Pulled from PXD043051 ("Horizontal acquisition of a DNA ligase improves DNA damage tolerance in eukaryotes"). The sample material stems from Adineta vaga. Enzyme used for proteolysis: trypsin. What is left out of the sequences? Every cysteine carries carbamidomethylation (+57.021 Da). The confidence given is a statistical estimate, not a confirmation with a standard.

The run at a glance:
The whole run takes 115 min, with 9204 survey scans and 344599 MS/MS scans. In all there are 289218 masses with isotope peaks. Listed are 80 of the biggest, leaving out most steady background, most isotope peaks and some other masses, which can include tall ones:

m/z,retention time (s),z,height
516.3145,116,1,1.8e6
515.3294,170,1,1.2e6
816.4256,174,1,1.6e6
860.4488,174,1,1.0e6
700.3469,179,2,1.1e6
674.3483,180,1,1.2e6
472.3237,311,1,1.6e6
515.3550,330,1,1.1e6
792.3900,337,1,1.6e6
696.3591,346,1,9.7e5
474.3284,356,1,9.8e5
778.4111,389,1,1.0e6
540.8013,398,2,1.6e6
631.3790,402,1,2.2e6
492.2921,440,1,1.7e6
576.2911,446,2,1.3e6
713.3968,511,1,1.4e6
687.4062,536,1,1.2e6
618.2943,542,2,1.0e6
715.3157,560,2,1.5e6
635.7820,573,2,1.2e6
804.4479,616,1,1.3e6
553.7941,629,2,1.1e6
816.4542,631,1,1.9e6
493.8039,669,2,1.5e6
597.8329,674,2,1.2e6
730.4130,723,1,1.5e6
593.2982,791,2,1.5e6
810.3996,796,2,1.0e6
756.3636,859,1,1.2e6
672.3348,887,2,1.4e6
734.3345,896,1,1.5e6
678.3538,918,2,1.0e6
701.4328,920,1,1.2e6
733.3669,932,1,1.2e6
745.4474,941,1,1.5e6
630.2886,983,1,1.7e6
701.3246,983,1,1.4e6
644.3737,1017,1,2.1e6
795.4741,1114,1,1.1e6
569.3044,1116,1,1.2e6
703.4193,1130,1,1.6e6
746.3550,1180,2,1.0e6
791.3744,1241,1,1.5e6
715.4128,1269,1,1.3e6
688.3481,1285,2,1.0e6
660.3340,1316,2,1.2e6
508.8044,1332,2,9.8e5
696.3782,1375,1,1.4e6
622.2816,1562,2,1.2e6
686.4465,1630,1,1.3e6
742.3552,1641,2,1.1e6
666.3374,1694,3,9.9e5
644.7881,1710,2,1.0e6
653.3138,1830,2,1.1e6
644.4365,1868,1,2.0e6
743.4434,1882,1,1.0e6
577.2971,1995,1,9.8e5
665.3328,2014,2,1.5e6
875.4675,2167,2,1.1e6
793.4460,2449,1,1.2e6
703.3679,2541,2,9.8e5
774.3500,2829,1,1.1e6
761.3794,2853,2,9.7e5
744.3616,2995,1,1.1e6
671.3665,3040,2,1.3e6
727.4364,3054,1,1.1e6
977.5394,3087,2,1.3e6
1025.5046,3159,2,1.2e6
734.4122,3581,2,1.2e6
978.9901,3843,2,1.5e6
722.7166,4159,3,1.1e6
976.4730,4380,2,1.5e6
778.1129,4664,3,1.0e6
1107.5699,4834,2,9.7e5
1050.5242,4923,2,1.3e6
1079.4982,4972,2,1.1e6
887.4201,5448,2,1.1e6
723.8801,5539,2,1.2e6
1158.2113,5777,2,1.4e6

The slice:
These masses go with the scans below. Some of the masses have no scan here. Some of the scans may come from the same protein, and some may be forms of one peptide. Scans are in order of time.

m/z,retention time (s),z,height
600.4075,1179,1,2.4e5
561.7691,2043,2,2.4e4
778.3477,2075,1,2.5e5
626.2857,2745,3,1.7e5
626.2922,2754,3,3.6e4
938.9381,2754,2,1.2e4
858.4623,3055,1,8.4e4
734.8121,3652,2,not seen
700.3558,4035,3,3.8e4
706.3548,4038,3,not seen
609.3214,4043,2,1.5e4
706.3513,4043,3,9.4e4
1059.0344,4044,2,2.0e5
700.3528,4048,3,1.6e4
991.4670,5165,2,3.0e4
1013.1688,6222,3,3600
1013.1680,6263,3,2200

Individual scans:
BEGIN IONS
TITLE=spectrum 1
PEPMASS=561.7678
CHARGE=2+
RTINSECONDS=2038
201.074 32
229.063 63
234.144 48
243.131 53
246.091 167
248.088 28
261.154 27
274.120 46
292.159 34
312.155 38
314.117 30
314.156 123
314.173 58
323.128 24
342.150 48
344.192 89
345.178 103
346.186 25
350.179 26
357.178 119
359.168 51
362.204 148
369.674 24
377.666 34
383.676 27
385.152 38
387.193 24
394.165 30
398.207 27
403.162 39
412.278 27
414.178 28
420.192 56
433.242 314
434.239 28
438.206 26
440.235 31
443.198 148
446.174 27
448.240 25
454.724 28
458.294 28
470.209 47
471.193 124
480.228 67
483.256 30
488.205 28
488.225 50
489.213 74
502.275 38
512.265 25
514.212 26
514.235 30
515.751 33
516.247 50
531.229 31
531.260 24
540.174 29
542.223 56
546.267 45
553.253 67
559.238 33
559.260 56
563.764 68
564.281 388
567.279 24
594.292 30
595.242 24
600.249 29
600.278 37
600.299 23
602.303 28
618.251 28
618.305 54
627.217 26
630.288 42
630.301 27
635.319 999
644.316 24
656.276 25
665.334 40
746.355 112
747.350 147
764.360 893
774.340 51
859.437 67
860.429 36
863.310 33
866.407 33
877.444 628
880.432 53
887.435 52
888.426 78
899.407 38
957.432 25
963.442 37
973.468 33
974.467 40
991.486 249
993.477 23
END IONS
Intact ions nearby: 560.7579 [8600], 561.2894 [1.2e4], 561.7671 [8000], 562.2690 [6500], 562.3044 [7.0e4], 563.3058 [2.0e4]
Call: MNLEAMAQSK, 0.99
Peak annotations: b2-NH3 (229.063), y2 (234.144), b2 (246.091), int. AMA (274.120), int. LEA (314.173), b3-NH3 (342.150), y3-H2O (344.192), y3-NH3 (345.178), int. NLE (357.178), y3 (362.204), int. EAMA (403.162), y4 (433.242), b4-H2O (470.209), b4-NH3 (471.193), a5 (531.260), b5-NH3 (542.223), y5-H2O (546.267), prec-NH3^2 (553.253), b5 (559.260), y5 (564.281), y6 (635.319), y7-H2O (746.355), y7 (764.360), y8-H2O (859.437), y8 (877.444), y9-H2O (973.468), y9-NH3 (974.467), y9 (991.486)

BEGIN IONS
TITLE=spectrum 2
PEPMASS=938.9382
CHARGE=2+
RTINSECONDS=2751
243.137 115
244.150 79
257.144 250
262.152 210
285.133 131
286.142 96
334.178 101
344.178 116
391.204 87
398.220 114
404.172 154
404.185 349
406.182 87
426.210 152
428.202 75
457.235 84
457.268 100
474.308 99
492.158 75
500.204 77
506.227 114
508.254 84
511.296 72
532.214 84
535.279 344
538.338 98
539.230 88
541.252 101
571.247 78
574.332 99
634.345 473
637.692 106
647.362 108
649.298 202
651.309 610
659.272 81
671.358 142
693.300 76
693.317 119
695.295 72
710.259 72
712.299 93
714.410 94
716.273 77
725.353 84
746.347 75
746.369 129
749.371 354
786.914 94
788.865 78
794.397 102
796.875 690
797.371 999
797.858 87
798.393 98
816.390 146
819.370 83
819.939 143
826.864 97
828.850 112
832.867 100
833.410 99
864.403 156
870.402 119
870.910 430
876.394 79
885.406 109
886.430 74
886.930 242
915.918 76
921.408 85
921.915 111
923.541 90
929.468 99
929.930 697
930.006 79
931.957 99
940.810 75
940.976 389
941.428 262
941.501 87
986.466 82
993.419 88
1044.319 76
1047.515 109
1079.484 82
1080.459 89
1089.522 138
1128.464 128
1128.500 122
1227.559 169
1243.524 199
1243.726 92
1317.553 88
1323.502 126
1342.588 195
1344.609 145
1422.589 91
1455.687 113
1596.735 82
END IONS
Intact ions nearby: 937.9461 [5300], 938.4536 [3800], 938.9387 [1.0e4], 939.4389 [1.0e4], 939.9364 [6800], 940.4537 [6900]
Call: HFHIVDDQSFPYESR, 0.99
Peak annotations: a2 (257.144), y2 (262.152), b2 (285.133), int. FHI (398.220), b3-H2O (404.185), b4 (535.279), b5 (634.345), y5 (651.309), b6 (749.371), y13^2 (796.875), y13^2+i (797.371), y6 (798.393), b7 (864.403), y14^2 (870.402), y7 (885.406), prec-H2O^2 (929.930), b9 (1079.484), y9 (1128.500), y10 (1243.524), y11 (1342.588), y12 (1455.687)

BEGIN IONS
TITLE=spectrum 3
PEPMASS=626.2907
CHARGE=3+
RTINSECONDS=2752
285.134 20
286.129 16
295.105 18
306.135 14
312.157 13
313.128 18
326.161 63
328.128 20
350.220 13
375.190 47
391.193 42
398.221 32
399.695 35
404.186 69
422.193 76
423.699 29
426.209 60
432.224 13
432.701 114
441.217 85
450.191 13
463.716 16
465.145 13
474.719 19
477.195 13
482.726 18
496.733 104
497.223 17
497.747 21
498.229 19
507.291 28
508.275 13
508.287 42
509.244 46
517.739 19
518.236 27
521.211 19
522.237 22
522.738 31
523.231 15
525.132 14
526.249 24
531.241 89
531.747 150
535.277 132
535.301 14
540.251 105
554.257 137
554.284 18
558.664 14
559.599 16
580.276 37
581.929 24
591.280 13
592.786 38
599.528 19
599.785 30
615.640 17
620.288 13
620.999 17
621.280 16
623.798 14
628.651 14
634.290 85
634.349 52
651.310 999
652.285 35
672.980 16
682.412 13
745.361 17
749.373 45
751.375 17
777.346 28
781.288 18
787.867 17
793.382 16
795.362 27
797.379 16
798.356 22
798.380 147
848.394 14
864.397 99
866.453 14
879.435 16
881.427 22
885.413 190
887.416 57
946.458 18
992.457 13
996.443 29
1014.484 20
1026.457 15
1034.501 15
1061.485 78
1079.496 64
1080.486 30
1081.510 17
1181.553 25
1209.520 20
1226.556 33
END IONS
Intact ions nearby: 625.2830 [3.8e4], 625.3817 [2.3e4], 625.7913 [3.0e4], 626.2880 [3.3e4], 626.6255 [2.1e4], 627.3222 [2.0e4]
Same neutral mass as scan 2, in a different charge state and at about the same time. Recurring here: scan 2's b4, b5, b6, b7, b9, y5, y6 and y7.
Call: HFHIVDDQSFPYESR, 0.99
Peak annotations: b2 (285.134), y5^2 (326.161), int. HIV (350.220), b6^2 (375.190), y3 (391.193), int. FHI (398.221), y6^2 (399.695), b3-H2O (404.186), b3 (422.193), b7-H2O^2 (423.699), b7^2 (432.701), int. PYES (477.195), b8^2 (496.733), y8-H2O^2 (498.229), b9-H2O^2 (531.241), b4 (535.277), b9^2 (540.251), y4 (554.257), prec-H2O^3 (620.288), y5-NH3 (634.290), b5 (634.349), y5 (651.310), b6 (749.373), y13-H2O^2 (787.867), y6 (798.380), b7 (864.397), y7 (885.413), b8 (992.457), y8-NH3 (996.443), b9-H2O (1061.485), b9 (1079.496), b10-NH3 (1209.520), b10 (1226.556)

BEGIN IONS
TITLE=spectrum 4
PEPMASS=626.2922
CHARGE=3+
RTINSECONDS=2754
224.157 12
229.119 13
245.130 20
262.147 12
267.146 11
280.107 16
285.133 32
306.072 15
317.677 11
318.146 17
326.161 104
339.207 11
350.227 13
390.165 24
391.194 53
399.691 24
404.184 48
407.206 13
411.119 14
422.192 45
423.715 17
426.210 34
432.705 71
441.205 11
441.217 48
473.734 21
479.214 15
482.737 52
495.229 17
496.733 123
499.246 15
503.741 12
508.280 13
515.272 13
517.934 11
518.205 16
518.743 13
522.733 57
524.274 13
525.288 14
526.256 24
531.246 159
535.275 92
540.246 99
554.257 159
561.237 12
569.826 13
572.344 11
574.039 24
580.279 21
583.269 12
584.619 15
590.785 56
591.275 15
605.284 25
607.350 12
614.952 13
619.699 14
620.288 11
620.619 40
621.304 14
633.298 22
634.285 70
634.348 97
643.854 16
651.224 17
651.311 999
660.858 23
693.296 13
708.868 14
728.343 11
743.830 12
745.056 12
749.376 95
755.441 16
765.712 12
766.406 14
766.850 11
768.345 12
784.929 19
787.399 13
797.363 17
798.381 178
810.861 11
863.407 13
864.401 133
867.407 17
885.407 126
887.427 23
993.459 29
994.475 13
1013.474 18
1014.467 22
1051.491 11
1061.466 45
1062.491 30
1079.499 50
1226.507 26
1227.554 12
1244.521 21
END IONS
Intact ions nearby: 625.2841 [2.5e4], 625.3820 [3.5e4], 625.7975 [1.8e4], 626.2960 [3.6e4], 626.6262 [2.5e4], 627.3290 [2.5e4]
The same precursor as scan 3 and at about the same time. Shared peaks include scan 3's b9^2, y3, y4, y5, y5^2, y6, y6^2 and y7.
Call: HFHIVDDQSFPYESR, 0.99
Peak annotations: int. FP (245.130), y2 (262.147), b2 (285.133), b5^2 (317.677), y5^2 (326.161), int. PYE (390.165), y3 (391.194), y6^2 (399.691), b3-H2O (404.184), b3 (422.192), b7^2 (432.705), b8^2 (496.733), b9-H2O^2 (531.246), b4 (535.275), b9^2 (540.246), y4 (554.257), prec-H2O^3 (620.288), prec-NH3^3 (620.619), y5-H2O (633.298), y5-NH3 (634.285), b5 (634.348), y5 (651.311), y12^2 (728.343), b12^2 (743.830), b6 (749.376), y6 (798.381), b7 (864.401), y7-H2O (867.407), y7 (885.407), y8 (1013.474), a9 (1051.491), b9-H2O (1061.466), b9 (1079.499), y10-NH3 (1226.507)

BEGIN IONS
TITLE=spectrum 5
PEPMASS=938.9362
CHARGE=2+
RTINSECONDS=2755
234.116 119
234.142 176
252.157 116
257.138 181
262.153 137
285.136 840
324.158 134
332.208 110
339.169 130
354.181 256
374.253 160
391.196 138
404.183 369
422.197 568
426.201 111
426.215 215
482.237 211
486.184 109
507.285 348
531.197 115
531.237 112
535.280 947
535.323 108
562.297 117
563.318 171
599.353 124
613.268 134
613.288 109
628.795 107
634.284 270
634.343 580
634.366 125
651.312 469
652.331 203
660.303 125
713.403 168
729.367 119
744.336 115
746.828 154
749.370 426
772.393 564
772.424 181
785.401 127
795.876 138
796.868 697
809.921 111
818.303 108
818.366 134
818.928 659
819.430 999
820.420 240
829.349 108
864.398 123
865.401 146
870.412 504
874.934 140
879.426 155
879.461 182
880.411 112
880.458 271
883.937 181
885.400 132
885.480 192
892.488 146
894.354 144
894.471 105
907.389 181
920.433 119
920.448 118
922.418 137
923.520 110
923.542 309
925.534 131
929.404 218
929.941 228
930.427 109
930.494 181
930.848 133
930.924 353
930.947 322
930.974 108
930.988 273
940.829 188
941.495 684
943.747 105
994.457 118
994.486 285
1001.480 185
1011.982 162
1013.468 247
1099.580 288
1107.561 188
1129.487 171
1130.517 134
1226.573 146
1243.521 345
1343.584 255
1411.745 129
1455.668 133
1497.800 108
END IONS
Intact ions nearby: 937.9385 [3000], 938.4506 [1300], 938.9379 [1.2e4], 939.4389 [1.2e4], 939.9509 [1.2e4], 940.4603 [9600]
The same neutral mass as scan 4, in a different charge state and at about the same time. Shared peaks include that scan's b5, b6, b7, y2, y3, y5, y7 and y8.
Call: HFHIVDDQSFPYESR, 0.99
Peak annotations: a2 (257.138), y2 (262.153), b2 (285.136), y3 (391.196), b3-H2O (404.183), b3 (422.197), a4 (507.285), b9-H2O^2 (531.237), b4 (535.280), y10-H2O^2 (613.268), y5-NH3 (634.284), b5 (634.343), y5 (651.312), b6 (749.370), y13^2 (796.868), b7 (864.398), y14^2 (870.412), y7 (885.400), prec-H2O^2 (929.941), prec-NH3^2 (930.427), y8 (1013.468), b10 (1226.573), y10 (1243.521), y12 (1455.668)

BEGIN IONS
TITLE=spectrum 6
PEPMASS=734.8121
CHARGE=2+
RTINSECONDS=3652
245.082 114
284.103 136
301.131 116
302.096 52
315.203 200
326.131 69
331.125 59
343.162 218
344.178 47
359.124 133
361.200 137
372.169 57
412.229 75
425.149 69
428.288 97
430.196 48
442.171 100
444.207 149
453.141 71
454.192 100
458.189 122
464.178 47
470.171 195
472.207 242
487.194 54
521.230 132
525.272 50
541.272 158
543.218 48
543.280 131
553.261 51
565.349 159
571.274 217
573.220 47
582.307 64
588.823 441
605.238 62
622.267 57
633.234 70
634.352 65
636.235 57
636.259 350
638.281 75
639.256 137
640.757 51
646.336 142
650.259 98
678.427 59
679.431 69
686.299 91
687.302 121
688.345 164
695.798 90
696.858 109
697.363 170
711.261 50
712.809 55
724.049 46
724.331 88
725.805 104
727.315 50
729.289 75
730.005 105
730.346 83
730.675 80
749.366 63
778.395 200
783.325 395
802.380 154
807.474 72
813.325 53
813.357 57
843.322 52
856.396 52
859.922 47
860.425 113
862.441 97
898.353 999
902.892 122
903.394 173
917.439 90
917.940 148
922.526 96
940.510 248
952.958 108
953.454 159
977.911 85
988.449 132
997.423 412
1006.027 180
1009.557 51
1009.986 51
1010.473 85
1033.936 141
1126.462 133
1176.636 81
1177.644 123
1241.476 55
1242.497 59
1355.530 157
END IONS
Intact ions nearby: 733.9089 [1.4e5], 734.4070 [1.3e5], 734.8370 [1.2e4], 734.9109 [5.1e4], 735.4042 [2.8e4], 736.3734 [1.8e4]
Call: LGGDEVDFDCWR, 0.99
Peak annotations: int. GDE (302.096), b4 (343.162), y2-NH3 (344.178), y2 (361.200), a5 (444.207), b5-H2O (454.192), b5 (472.207), y3 (521.230), a6 (543.280), b6-H2O (553.261), b6 (571.274), y4 (636.259), y10-H2O^2 (640.757), b7 (686.299), prec-H2O^2 (725.805), y5 (783.325), y6 (898.353), y7 (997.423), y8 (1126.462), y11 (1355.530)

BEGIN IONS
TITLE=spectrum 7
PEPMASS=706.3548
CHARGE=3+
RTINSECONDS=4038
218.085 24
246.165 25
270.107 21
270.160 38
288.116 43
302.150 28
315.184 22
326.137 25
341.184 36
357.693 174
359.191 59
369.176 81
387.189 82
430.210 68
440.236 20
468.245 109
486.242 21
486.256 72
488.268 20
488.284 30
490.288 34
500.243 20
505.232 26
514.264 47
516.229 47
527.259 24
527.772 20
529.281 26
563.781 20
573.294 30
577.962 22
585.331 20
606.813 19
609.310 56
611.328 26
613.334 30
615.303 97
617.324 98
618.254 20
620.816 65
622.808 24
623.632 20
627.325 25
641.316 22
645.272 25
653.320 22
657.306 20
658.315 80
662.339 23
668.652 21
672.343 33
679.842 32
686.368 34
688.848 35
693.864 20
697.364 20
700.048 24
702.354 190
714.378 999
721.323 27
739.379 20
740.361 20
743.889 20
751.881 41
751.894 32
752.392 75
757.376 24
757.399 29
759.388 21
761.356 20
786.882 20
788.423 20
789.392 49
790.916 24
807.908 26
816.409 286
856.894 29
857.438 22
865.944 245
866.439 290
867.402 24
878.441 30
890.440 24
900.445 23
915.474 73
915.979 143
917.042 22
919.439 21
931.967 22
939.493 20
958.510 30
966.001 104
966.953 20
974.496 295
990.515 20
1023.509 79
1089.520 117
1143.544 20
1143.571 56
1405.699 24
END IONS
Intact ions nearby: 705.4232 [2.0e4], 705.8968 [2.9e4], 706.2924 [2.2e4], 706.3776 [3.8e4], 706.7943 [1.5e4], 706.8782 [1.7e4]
Call: ADTVVEVWKDPYPEELAR, 0.99
Peak annotations: b3-H2O (270.107), b3 (288.116), int. WK (315.184), int. KDP (341.184), y6^2 (357.693), a4 (359.191), b4-H2O (369.176), b4 (387.189), int. WKD (430.210), b5-H2O (468.245), b5 (486.256), y4 (488.284), int. VEVW (514.264), int. WKDP (527.259), int. VWKD (529.281), b10-NH3^2 (563.781), y10^2 (609.310), b6 (615.303), y5 (617.324), b11^2 (620.816), a7 (686.368), b12^2 (702.354), b7 (714.378), y12^2 (751.881), y13^2 (816.409), y14-NH3^2 (857.438), y14^2 (865.944), y14^2+i (866.439), b8 (900.445), y15^2 (915.474), y15^2+i (915.979), y16^2 (966.001), y8 (974.496), y17^2 (1023.509), y9 (1089.520), b10 (1143.571)

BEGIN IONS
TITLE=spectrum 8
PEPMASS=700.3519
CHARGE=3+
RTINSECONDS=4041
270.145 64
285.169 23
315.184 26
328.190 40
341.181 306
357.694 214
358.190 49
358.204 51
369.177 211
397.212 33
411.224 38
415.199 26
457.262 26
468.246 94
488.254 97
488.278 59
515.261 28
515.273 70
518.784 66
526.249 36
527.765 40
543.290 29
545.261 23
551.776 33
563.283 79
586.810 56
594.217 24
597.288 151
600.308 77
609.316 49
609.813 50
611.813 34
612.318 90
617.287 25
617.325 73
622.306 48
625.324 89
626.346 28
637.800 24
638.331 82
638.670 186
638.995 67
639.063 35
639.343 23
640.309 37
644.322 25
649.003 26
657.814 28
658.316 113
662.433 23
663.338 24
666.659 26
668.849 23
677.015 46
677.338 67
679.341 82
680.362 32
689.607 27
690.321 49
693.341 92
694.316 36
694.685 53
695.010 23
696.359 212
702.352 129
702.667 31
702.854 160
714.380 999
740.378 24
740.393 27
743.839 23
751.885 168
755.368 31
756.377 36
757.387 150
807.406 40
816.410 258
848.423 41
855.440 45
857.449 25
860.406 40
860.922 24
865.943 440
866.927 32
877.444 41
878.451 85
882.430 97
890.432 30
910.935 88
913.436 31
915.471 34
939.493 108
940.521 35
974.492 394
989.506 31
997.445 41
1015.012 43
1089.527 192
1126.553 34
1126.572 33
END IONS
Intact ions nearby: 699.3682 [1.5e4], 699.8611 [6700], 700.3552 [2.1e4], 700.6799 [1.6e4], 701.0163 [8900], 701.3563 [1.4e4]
Compared with scan 7, this peptide measures about 18.01 Da lighter. Recurring here: that scan's y6^2, y8, y9, y10^2, y12^2, y13^2, y14^2 and y15^2. Moved by the same mass: scan 7's b4 to 369.177, b5 to 468.246, b6 to 597.288, b7 to 696.359, b8 to 882.430.
Call: ADT(-18.01)VVEVWKDPYPEELAR, 0.55; AD(-18.01)TVVEVWKDPYPEELAR, 0.30
Peak annotations for the first candidate: int. WK (315.184), int. VVE (328.190), a4 (341.181), y6^2 (357.694), b4 (369.177), int. DT(-18.01)VV (397.212), int. T(-18.01)VVE (411.224), int. EVW (415.199), b5 (468.246), y4 (488.278), int. EVWK (543.290), y9^2 (545.261), b10^2 (563.283), b6 (597.288), y5-NH3 (600.308), y10^2 (609.316), y10^2+i (609.813), b11^2 (611.813), y5 (617.325), y16^3 (638.331), y16^3+i (638.670), b12^2 (693.341), prec-NH3^3 (694.685), b7 (696.359), y11^2 (702.352), y11^2+i (702.854), y6 (714.380), y12^2 (751.885), y13-H2O^2 (807.406), y13^2 (816.410), y7-NH3 (860.406), y14^2 (865.943), y7 (877.444), b8 (882.430), y15^2 (915.471), y8 (974.492), y9 (1089.527)

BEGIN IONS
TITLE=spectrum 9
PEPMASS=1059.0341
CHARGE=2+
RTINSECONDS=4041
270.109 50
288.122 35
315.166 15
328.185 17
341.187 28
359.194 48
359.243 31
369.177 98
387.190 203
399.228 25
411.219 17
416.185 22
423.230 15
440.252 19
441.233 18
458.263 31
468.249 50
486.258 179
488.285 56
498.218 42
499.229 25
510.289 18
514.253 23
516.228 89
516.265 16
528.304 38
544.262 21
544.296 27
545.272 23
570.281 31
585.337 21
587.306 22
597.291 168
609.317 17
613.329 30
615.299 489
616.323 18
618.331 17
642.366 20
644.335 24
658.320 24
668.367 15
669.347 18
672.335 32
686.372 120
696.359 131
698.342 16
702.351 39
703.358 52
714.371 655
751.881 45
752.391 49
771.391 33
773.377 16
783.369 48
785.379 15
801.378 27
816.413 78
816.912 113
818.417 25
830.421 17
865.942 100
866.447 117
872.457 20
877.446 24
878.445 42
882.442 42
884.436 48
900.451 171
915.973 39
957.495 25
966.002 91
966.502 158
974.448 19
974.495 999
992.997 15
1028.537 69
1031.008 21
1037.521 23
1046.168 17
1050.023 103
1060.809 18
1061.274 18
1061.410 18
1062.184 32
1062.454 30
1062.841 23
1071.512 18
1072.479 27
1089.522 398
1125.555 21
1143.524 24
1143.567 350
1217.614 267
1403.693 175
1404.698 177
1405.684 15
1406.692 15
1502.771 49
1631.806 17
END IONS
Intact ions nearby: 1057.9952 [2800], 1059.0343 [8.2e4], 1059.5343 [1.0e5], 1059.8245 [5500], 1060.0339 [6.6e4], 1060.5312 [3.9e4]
The same neutral mass as scan 7, at another charge and at about the same time. Recurring here: that scan's y4, y8, y9, y10^2, y12^2, y13^2, y14^2 and y16^2.
Call: ADTVVEVWKDPYPEELAR, 0.99
Peak annotations: b3-H2O (270.109), b3 (288.122), a4 (359.194), y3 (359.243), b4-H2O (369.177), b4 (387.190), a5 (458.263), b5-H2O (468.249), b5 (486.258), y4 (488.285), y9^2 (545.272), a6 (587.306), b6-H2O (597.291), y10^2 (609.317), b6 (615.299), a7 (686.372), b7-H2O (696.359), b12^2 (702.351), b7 (714.371), y12^2 (751.881), y13^2 (816.413), y13^2+i (816.912), y14^2 (865.942), y14^2+i (866.447), a8 (872.457), y7 (877.446), b8-H2O (882.442), b8 (900.451), y16-NH3^2 (957.495), y16^2 (966.002), y16^2+i (966.502), y8 (974.495), b9 (1028.537), prec-H2O^2 (1050.023), y9-H2O (1071.512), y9-NH3 (1072.479), y9 (1089.522), b10-H2O (1125.555), b10 (1143.567), y10 (1217.614), b12 (1403.693), b12+i (1404.698), y12 (1502.771), y13 (1631.806)

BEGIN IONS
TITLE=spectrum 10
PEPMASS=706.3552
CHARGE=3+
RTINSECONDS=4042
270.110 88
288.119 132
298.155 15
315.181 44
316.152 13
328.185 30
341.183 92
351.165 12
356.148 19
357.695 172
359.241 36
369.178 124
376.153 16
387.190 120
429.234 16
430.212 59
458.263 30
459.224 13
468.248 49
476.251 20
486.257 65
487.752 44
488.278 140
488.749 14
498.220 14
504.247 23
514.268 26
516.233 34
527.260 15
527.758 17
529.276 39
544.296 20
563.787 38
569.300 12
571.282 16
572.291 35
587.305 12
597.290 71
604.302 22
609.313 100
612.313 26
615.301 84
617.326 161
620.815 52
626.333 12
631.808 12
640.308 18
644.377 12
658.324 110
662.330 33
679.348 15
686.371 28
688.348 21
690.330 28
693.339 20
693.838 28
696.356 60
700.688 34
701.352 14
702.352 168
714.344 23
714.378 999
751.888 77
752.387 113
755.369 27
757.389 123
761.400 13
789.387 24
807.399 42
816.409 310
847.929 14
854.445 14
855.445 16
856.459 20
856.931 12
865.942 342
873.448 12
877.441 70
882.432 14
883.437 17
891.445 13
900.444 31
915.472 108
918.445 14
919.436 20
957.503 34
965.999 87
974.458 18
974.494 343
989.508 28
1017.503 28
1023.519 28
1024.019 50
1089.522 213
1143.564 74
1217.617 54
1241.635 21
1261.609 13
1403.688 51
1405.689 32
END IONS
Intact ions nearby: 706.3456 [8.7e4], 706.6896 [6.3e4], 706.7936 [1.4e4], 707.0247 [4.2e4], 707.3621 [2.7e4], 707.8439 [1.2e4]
Same precursor as scan 7 and at about the same time. Recurring here: that scan's y9, y10^2, y12^2, y13^2, y14^2, y15^2, y16^2 and y17^2.
Call: ADTVVEVWKDPYPEELAR, 0.99
Peak annotations: b3-H2O (270.110), b3 (288.119), int. WK (315.181), int. DTV (316.152), int. VVE (328.185), int. KDP (341.183), int. PEE (356.148), y6^2 (357.695), y3 (359.241), b4-H2O (369.178), int. DPY (376.153), b4 (387.190), int. TVVE (429.234), int. WKD (430.212), a5 (458.263), b5-H2O (468.248), b5 (486.257), y8^2 (487.752), y4 (488.278), int. KDPY (504.247), int. VEVW (514.268), int. WKDP (527.260), int. VWKD (529.276), b10^2 (572.291), a6 (587.305), b6-H2O (597.290), y10^2 (609.313), b6 (615.301), y5 (617.326), b11^2 (620.815), b12-H2O^2 (693.339), b12-NH3^2 (693.838), b7-H2O (696.356), prec-NH3^3 (700.688), b12^2 (702.352), y12^2 (751.888), y12^2+i (752.387), y13-H2O^2 (807.399), y13^2 (816.409), y14-H2O^2 (856.931), y14^2 (865.942), y7 (877.441), b8-H2O (882.432), b8 (900.444), y15^2 (915.472), y16^2 (965.999), y8 (974.494), y17^2 (1023.519), y17^2+i (1024.019), y9 (1089.522), b10 (1143.564), y10 (1217.617), b12 (1403.688)

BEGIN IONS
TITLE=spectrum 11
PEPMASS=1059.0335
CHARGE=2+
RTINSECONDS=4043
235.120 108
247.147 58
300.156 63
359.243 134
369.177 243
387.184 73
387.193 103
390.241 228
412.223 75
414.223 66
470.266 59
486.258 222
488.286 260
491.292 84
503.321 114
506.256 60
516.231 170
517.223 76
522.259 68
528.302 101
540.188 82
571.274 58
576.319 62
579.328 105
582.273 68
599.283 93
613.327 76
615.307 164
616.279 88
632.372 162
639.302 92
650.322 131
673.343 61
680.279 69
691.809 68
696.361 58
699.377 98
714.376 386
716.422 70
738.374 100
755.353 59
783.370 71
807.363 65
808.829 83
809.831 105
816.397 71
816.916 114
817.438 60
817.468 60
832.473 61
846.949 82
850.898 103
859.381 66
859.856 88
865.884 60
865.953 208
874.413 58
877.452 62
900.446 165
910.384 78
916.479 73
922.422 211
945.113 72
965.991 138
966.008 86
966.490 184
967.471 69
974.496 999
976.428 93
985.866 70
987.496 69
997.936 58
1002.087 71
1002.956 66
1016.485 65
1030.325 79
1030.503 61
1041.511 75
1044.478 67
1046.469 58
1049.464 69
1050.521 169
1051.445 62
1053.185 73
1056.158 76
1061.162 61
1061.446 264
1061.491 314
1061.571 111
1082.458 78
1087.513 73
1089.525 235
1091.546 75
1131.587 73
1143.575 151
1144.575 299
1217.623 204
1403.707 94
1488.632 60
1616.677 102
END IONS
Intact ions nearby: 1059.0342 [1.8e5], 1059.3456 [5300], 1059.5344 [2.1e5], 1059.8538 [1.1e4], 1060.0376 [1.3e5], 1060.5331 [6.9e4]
The same precursor as scan 9 and at about the same time. Recurring here: scan 9's y4, y7, y8, y9, y10, y13^2, y14^2 and y16^2.
Call: ADTVVEVWKDPYPEELAR, 0.99
Peak annotations: y3 (359.243), b4-H2O (369.177), b4 (387.184), y4-H2O (470.266), b5 (486.258), y4 (488.286), b9-NH3^2 (506.256), b6 (615.307), b7-H2O (696.361), b7 (714.376), y13^2 (816.397), y14^2 (865.953), y7 (877.452), b8 (900.446), y16^2 (965.991), y16^2+i (966.490), y8 (974.496), prec-NH3^2 (1050.521), y9 (1089.525), b10 (1143.575), y10 (1217.623), b12 (1403.707)

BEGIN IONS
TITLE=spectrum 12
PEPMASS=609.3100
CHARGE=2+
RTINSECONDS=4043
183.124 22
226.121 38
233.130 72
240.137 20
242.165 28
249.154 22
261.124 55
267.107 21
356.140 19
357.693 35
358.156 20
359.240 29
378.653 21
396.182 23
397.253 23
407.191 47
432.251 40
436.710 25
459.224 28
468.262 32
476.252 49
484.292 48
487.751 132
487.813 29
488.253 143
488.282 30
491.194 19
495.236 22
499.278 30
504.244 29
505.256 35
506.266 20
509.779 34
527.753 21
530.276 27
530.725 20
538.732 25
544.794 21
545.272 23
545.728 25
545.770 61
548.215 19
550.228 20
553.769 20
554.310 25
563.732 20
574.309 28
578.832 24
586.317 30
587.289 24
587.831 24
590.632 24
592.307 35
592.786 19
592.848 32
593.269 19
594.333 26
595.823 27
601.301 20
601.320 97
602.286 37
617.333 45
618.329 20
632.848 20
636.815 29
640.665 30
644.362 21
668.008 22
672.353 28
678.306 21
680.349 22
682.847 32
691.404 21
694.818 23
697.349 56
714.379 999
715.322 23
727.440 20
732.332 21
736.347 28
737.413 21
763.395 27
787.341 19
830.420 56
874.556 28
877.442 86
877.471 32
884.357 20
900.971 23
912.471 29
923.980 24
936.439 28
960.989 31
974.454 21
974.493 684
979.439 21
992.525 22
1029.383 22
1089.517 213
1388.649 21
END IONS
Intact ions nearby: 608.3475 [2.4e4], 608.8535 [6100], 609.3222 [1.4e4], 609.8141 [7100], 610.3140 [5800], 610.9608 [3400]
Compared with scan 7, this peptide measures about 899.44 Da lighter. Recurring here: scan 7's y4, y5, y6^2, y8 and y9.
Call: KDPYPEELAR, 0.99
Peak annotations: b2-H2O (226.121), int. PY-CO (233.130), int. PY (261.124), y6^2 (357.693), y3 (359.240), a4 (476.252), y8^2 (487.751), y8^2+i (488.253), y4 (488.282), b4 (504.244), y9^2 (545.272), b5 (601.301), y5 (617.333), y6-NH3 (697.349), y6 (714.379), y7 (877.442), y8 (974.493), y9 (1089.517)

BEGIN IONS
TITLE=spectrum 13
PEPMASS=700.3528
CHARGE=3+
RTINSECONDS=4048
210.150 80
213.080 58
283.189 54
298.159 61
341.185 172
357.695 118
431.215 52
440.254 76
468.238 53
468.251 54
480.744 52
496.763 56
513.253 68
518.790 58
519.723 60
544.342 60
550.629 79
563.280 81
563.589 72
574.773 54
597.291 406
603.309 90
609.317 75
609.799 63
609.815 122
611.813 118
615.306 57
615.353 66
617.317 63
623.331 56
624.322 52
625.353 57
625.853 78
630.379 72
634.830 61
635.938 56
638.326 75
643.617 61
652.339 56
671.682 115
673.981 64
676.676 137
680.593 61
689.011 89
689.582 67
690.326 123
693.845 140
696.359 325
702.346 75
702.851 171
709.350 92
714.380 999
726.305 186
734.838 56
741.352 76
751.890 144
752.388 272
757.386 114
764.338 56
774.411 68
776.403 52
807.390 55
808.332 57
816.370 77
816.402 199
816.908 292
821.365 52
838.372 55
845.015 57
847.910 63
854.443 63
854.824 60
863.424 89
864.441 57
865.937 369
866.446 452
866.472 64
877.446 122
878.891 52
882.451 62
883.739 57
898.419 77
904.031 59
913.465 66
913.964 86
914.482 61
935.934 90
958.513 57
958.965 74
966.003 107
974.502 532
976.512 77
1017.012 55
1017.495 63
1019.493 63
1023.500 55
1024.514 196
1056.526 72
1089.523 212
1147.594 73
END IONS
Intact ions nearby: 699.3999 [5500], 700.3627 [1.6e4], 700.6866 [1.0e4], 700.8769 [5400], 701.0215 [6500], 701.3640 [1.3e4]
Against scan 7, this peptide measures about 18.01 Da lighter. The peaks in common include that scan's y6^2, y8, y9, y10^2, y12^2, y13^2, y14^2 and y16^2. Shifted by that mass, divided by the ion's charge: that scan's b5 to 468.251, b6 to 597.291, b7 to 696.359, b8 to 882.451, b11^2 to 611.813.
Call: AD(-18.01)TVVEVWKDPYPEELAR, 0.65; ADT(-18.01)VVEVWKDPYPEELAR, 0.25
Peak annotations for the first candidate: int. KDP (341.185), y6^2 (357.695), a5 (440.254), b5 (468.251), b9-H2O^2 (496.763), b10^2 (563.280), b6 (597.291), y10^2 (609.317), b11^2 (611.813), y5 (617.317), y17^3 (676.676), y11-NH3^2 (693.845), b7 (696.359), y11^2 (702.346), y6 (714.380), y12^2 (751.890), y13^2 (816.402), y13^2+i (816.908), a8 (854.443), b8-H2O (864.441), y14^2 (865.937), y14^2+i (866.446), y7 (877.446), b8 (882.451), y16^2 (966.003), y8 (974.502), y9 (1089.523)

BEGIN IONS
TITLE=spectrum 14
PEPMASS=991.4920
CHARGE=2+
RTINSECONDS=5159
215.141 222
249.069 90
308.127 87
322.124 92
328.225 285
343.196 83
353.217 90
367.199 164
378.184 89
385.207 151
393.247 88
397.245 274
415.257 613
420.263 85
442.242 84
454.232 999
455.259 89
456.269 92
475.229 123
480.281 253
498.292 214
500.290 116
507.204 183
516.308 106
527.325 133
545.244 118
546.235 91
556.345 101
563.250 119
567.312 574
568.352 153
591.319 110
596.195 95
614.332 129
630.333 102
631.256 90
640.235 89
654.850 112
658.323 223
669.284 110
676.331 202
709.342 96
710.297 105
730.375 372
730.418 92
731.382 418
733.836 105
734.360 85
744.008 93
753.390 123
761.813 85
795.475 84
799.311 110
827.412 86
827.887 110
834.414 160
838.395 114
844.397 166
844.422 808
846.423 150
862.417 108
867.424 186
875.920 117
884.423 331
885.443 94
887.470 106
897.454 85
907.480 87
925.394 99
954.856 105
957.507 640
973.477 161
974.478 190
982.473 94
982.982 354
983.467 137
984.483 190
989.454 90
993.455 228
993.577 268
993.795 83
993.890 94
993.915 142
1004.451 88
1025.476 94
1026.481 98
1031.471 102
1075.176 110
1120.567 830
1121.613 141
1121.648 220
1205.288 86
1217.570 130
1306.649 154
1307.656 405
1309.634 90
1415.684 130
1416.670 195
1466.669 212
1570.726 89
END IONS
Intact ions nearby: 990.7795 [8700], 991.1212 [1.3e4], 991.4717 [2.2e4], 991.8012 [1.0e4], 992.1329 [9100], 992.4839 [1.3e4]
Call: TLLSTCWYLNYISYGK, 0.99
Peak annotations: b2 (215.141), int. SYG (308.127), b3 (328.225), y3 (367.199), b4-H2O (397.245), b4 (415.257), y4 (454.232), b5-H2O (498.292), b5 (516.308), y5 (567.312), b6-H2O (658.323), b6 (676.331), y6 (730.375), y11^2 (733.836), y13^2 (827.887), a7 (834.414), b7-H2O (844.397), y7 (844.422), b7 (862.417), y14-NH3^2 (875.920), y14^2 (884.423), y8 (957.507), prec-H2O^2 (982.473), prec-NH3^2 (982.982), b8 (1025.476), b8+i (1026.481), y9 (1120.567), y10 (1306.649), b11 (1415.684), y11 (1466.669)

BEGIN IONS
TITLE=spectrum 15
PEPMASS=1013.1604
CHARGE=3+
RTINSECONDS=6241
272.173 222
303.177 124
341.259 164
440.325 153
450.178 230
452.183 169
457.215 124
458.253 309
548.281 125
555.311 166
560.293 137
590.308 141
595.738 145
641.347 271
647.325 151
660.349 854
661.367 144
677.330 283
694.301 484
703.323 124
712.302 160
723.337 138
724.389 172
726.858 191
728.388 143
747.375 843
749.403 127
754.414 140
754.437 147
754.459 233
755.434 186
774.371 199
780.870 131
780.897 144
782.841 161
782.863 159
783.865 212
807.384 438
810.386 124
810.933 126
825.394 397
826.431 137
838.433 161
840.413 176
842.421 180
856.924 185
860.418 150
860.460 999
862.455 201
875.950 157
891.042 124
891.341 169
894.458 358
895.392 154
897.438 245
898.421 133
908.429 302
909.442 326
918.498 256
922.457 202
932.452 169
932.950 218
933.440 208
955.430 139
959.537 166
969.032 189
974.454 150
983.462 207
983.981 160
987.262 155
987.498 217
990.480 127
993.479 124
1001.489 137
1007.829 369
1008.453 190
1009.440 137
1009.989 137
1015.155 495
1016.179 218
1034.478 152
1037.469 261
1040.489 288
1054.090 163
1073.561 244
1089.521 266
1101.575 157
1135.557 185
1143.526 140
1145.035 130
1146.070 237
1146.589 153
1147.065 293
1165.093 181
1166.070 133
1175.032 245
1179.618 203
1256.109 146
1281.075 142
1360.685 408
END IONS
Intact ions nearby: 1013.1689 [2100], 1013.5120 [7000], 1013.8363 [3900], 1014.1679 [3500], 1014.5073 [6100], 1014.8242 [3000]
Call: KLVVGGEACMWGEFIDATNVISTTWPR, 0.90
Peak annotations: y2 (272.173), b3 (341.259), b4 (440.325), y3 (458.253), y5 (660.349), y13-H2O^2 (728.388), y6 (747.375), b8 (754.437), b14^2 (782.863), y14^2 (810.933), y7 (860.460), b9-NH3 (897.438), b17^2 (932.452), b17^2+i (932.950), y8 (959.537), b18-NH3^2 (974.454), y9 (1073.561), b20^2 (1089.521), b21^2 (1146.070), y12 (1360.685)

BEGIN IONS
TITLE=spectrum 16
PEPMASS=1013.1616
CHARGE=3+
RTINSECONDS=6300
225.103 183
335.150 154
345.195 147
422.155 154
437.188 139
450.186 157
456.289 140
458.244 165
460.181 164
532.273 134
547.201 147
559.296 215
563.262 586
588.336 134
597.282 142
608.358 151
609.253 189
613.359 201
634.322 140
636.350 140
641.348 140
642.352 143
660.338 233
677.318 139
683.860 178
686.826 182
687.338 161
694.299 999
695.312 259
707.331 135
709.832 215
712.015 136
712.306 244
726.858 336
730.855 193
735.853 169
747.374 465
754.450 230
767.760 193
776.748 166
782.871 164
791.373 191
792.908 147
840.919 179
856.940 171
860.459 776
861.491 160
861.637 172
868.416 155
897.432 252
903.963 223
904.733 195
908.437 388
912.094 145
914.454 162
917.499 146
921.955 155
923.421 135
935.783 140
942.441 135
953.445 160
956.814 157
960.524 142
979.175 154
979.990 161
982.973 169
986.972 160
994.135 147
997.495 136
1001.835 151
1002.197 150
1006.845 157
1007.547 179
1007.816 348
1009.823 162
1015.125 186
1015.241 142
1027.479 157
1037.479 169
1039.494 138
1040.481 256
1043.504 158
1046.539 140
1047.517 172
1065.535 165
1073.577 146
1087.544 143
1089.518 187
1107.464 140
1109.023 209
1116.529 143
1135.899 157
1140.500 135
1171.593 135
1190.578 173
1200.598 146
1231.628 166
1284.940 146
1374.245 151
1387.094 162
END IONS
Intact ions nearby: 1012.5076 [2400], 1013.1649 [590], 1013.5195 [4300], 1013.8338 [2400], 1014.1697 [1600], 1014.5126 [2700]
The same precursor as scan 15. Shared peaks include that scan's b8, b14^2, b20^2, y3, y5, y6, y7 and y9.
Call: KLVVGGEACMWGEFIDATNVISTTWPR, 0.90
Peak annotations: y3 (458.244), y4 (559.296), y5 (660.338), y6 (747.374), b8 (754.450), b14^2 (782.871), y7 (860.459), b9-NH3 (897.432), y16^2 (903.963), b17-H2O^2 (923.421), b18^2 (982.973), y9 (1073.577), b20^2 (1089.518)
Likely also present: VELEGIIYADNQNVVELWEIDVYCR (3+), giving y2 (335.150), y4 (597.282), b6 (641.348), y5 (712.306), b8 (917.499)

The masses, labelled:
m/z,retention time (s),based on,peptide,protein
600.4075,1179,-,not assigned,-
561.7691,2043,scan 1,MNLEAMAQSK,beta-N-acetylhexosaminidase (A0A814DLT1)
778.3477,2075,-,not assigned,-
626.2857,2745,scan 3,HFHIVDDQSFPYESR,beta-N-acetylhexosaminidase (A0A814DLT1)
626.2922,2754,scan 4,HFHIVDDQSFPYESR,beta-N-acetylhexosaminidase (A0A814DLT1)
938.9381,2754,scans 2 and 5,HFHIVDDQSFPYESR,beta-N-acetylhexosaminidase (A0A814DLT1)
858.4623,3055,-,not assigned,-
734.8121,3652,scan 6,LGGDEVDFDCWR,beta-N-acetylhexosaminidase (A0A814DLT1)
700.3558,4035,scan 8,ADT(-18.01)VVEVWKDPYPEELAR (site uncertain),beta-N-acetylhexosaminidase (A0A814DLT1)
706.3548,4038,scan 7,ADTVVEVWKDPYPEELAR,beta-N-acetylhexosaminidase (A0A814DLT1)
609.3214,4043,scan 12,KDPYPEELAR,beta-N-acetylhexosaminidase (A0A814DLT1)
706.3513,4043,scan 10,ADTVVEVWKDPYPEELAR,beta-N-acetylhexosaminidase (A0A814DLT1)
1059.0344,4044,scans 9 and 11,ADTVVEVWKDPYPEELAR,beta-N-acetylhexosaminidase (A0A814DLT1)
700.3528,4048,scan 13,AD(-18.01)TVVEVWKDPYPEELAR (site uncertain),beta-N-acetylhexosaminidase (A0A814DLT1)
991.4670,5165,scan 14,TLLSTCWYLNYISYGK,beta-N-acetylhexosaminidase (A0A814DLT1)
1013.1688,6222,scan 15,KLVVGGEACMWGEFIDATNVISTTWPR,beta-N-acetylhexosaminidase (A0A814DLT1)
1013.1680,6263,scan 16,KLVVGGEACMWGEFIDATNVISTTWPR,beta-N-acetylhexosaminidase (A0A814DLT1)

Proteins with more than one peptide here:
- Scans 1, 2, 3, 4, 5, 6, 7, 8, 9, 10, 11, 12, 13, 14, 15 and 16: 7 peptides of beta-N-acetylhexosaminidase (XAT740_LOCUS10999, A0A814DLT1, Adineta ricciae). These scans cover residues 1201-1210, 1215-1229, 1330-1341, 1396-1413, 1421-1436 and 1457-1483 of its 1536 residues.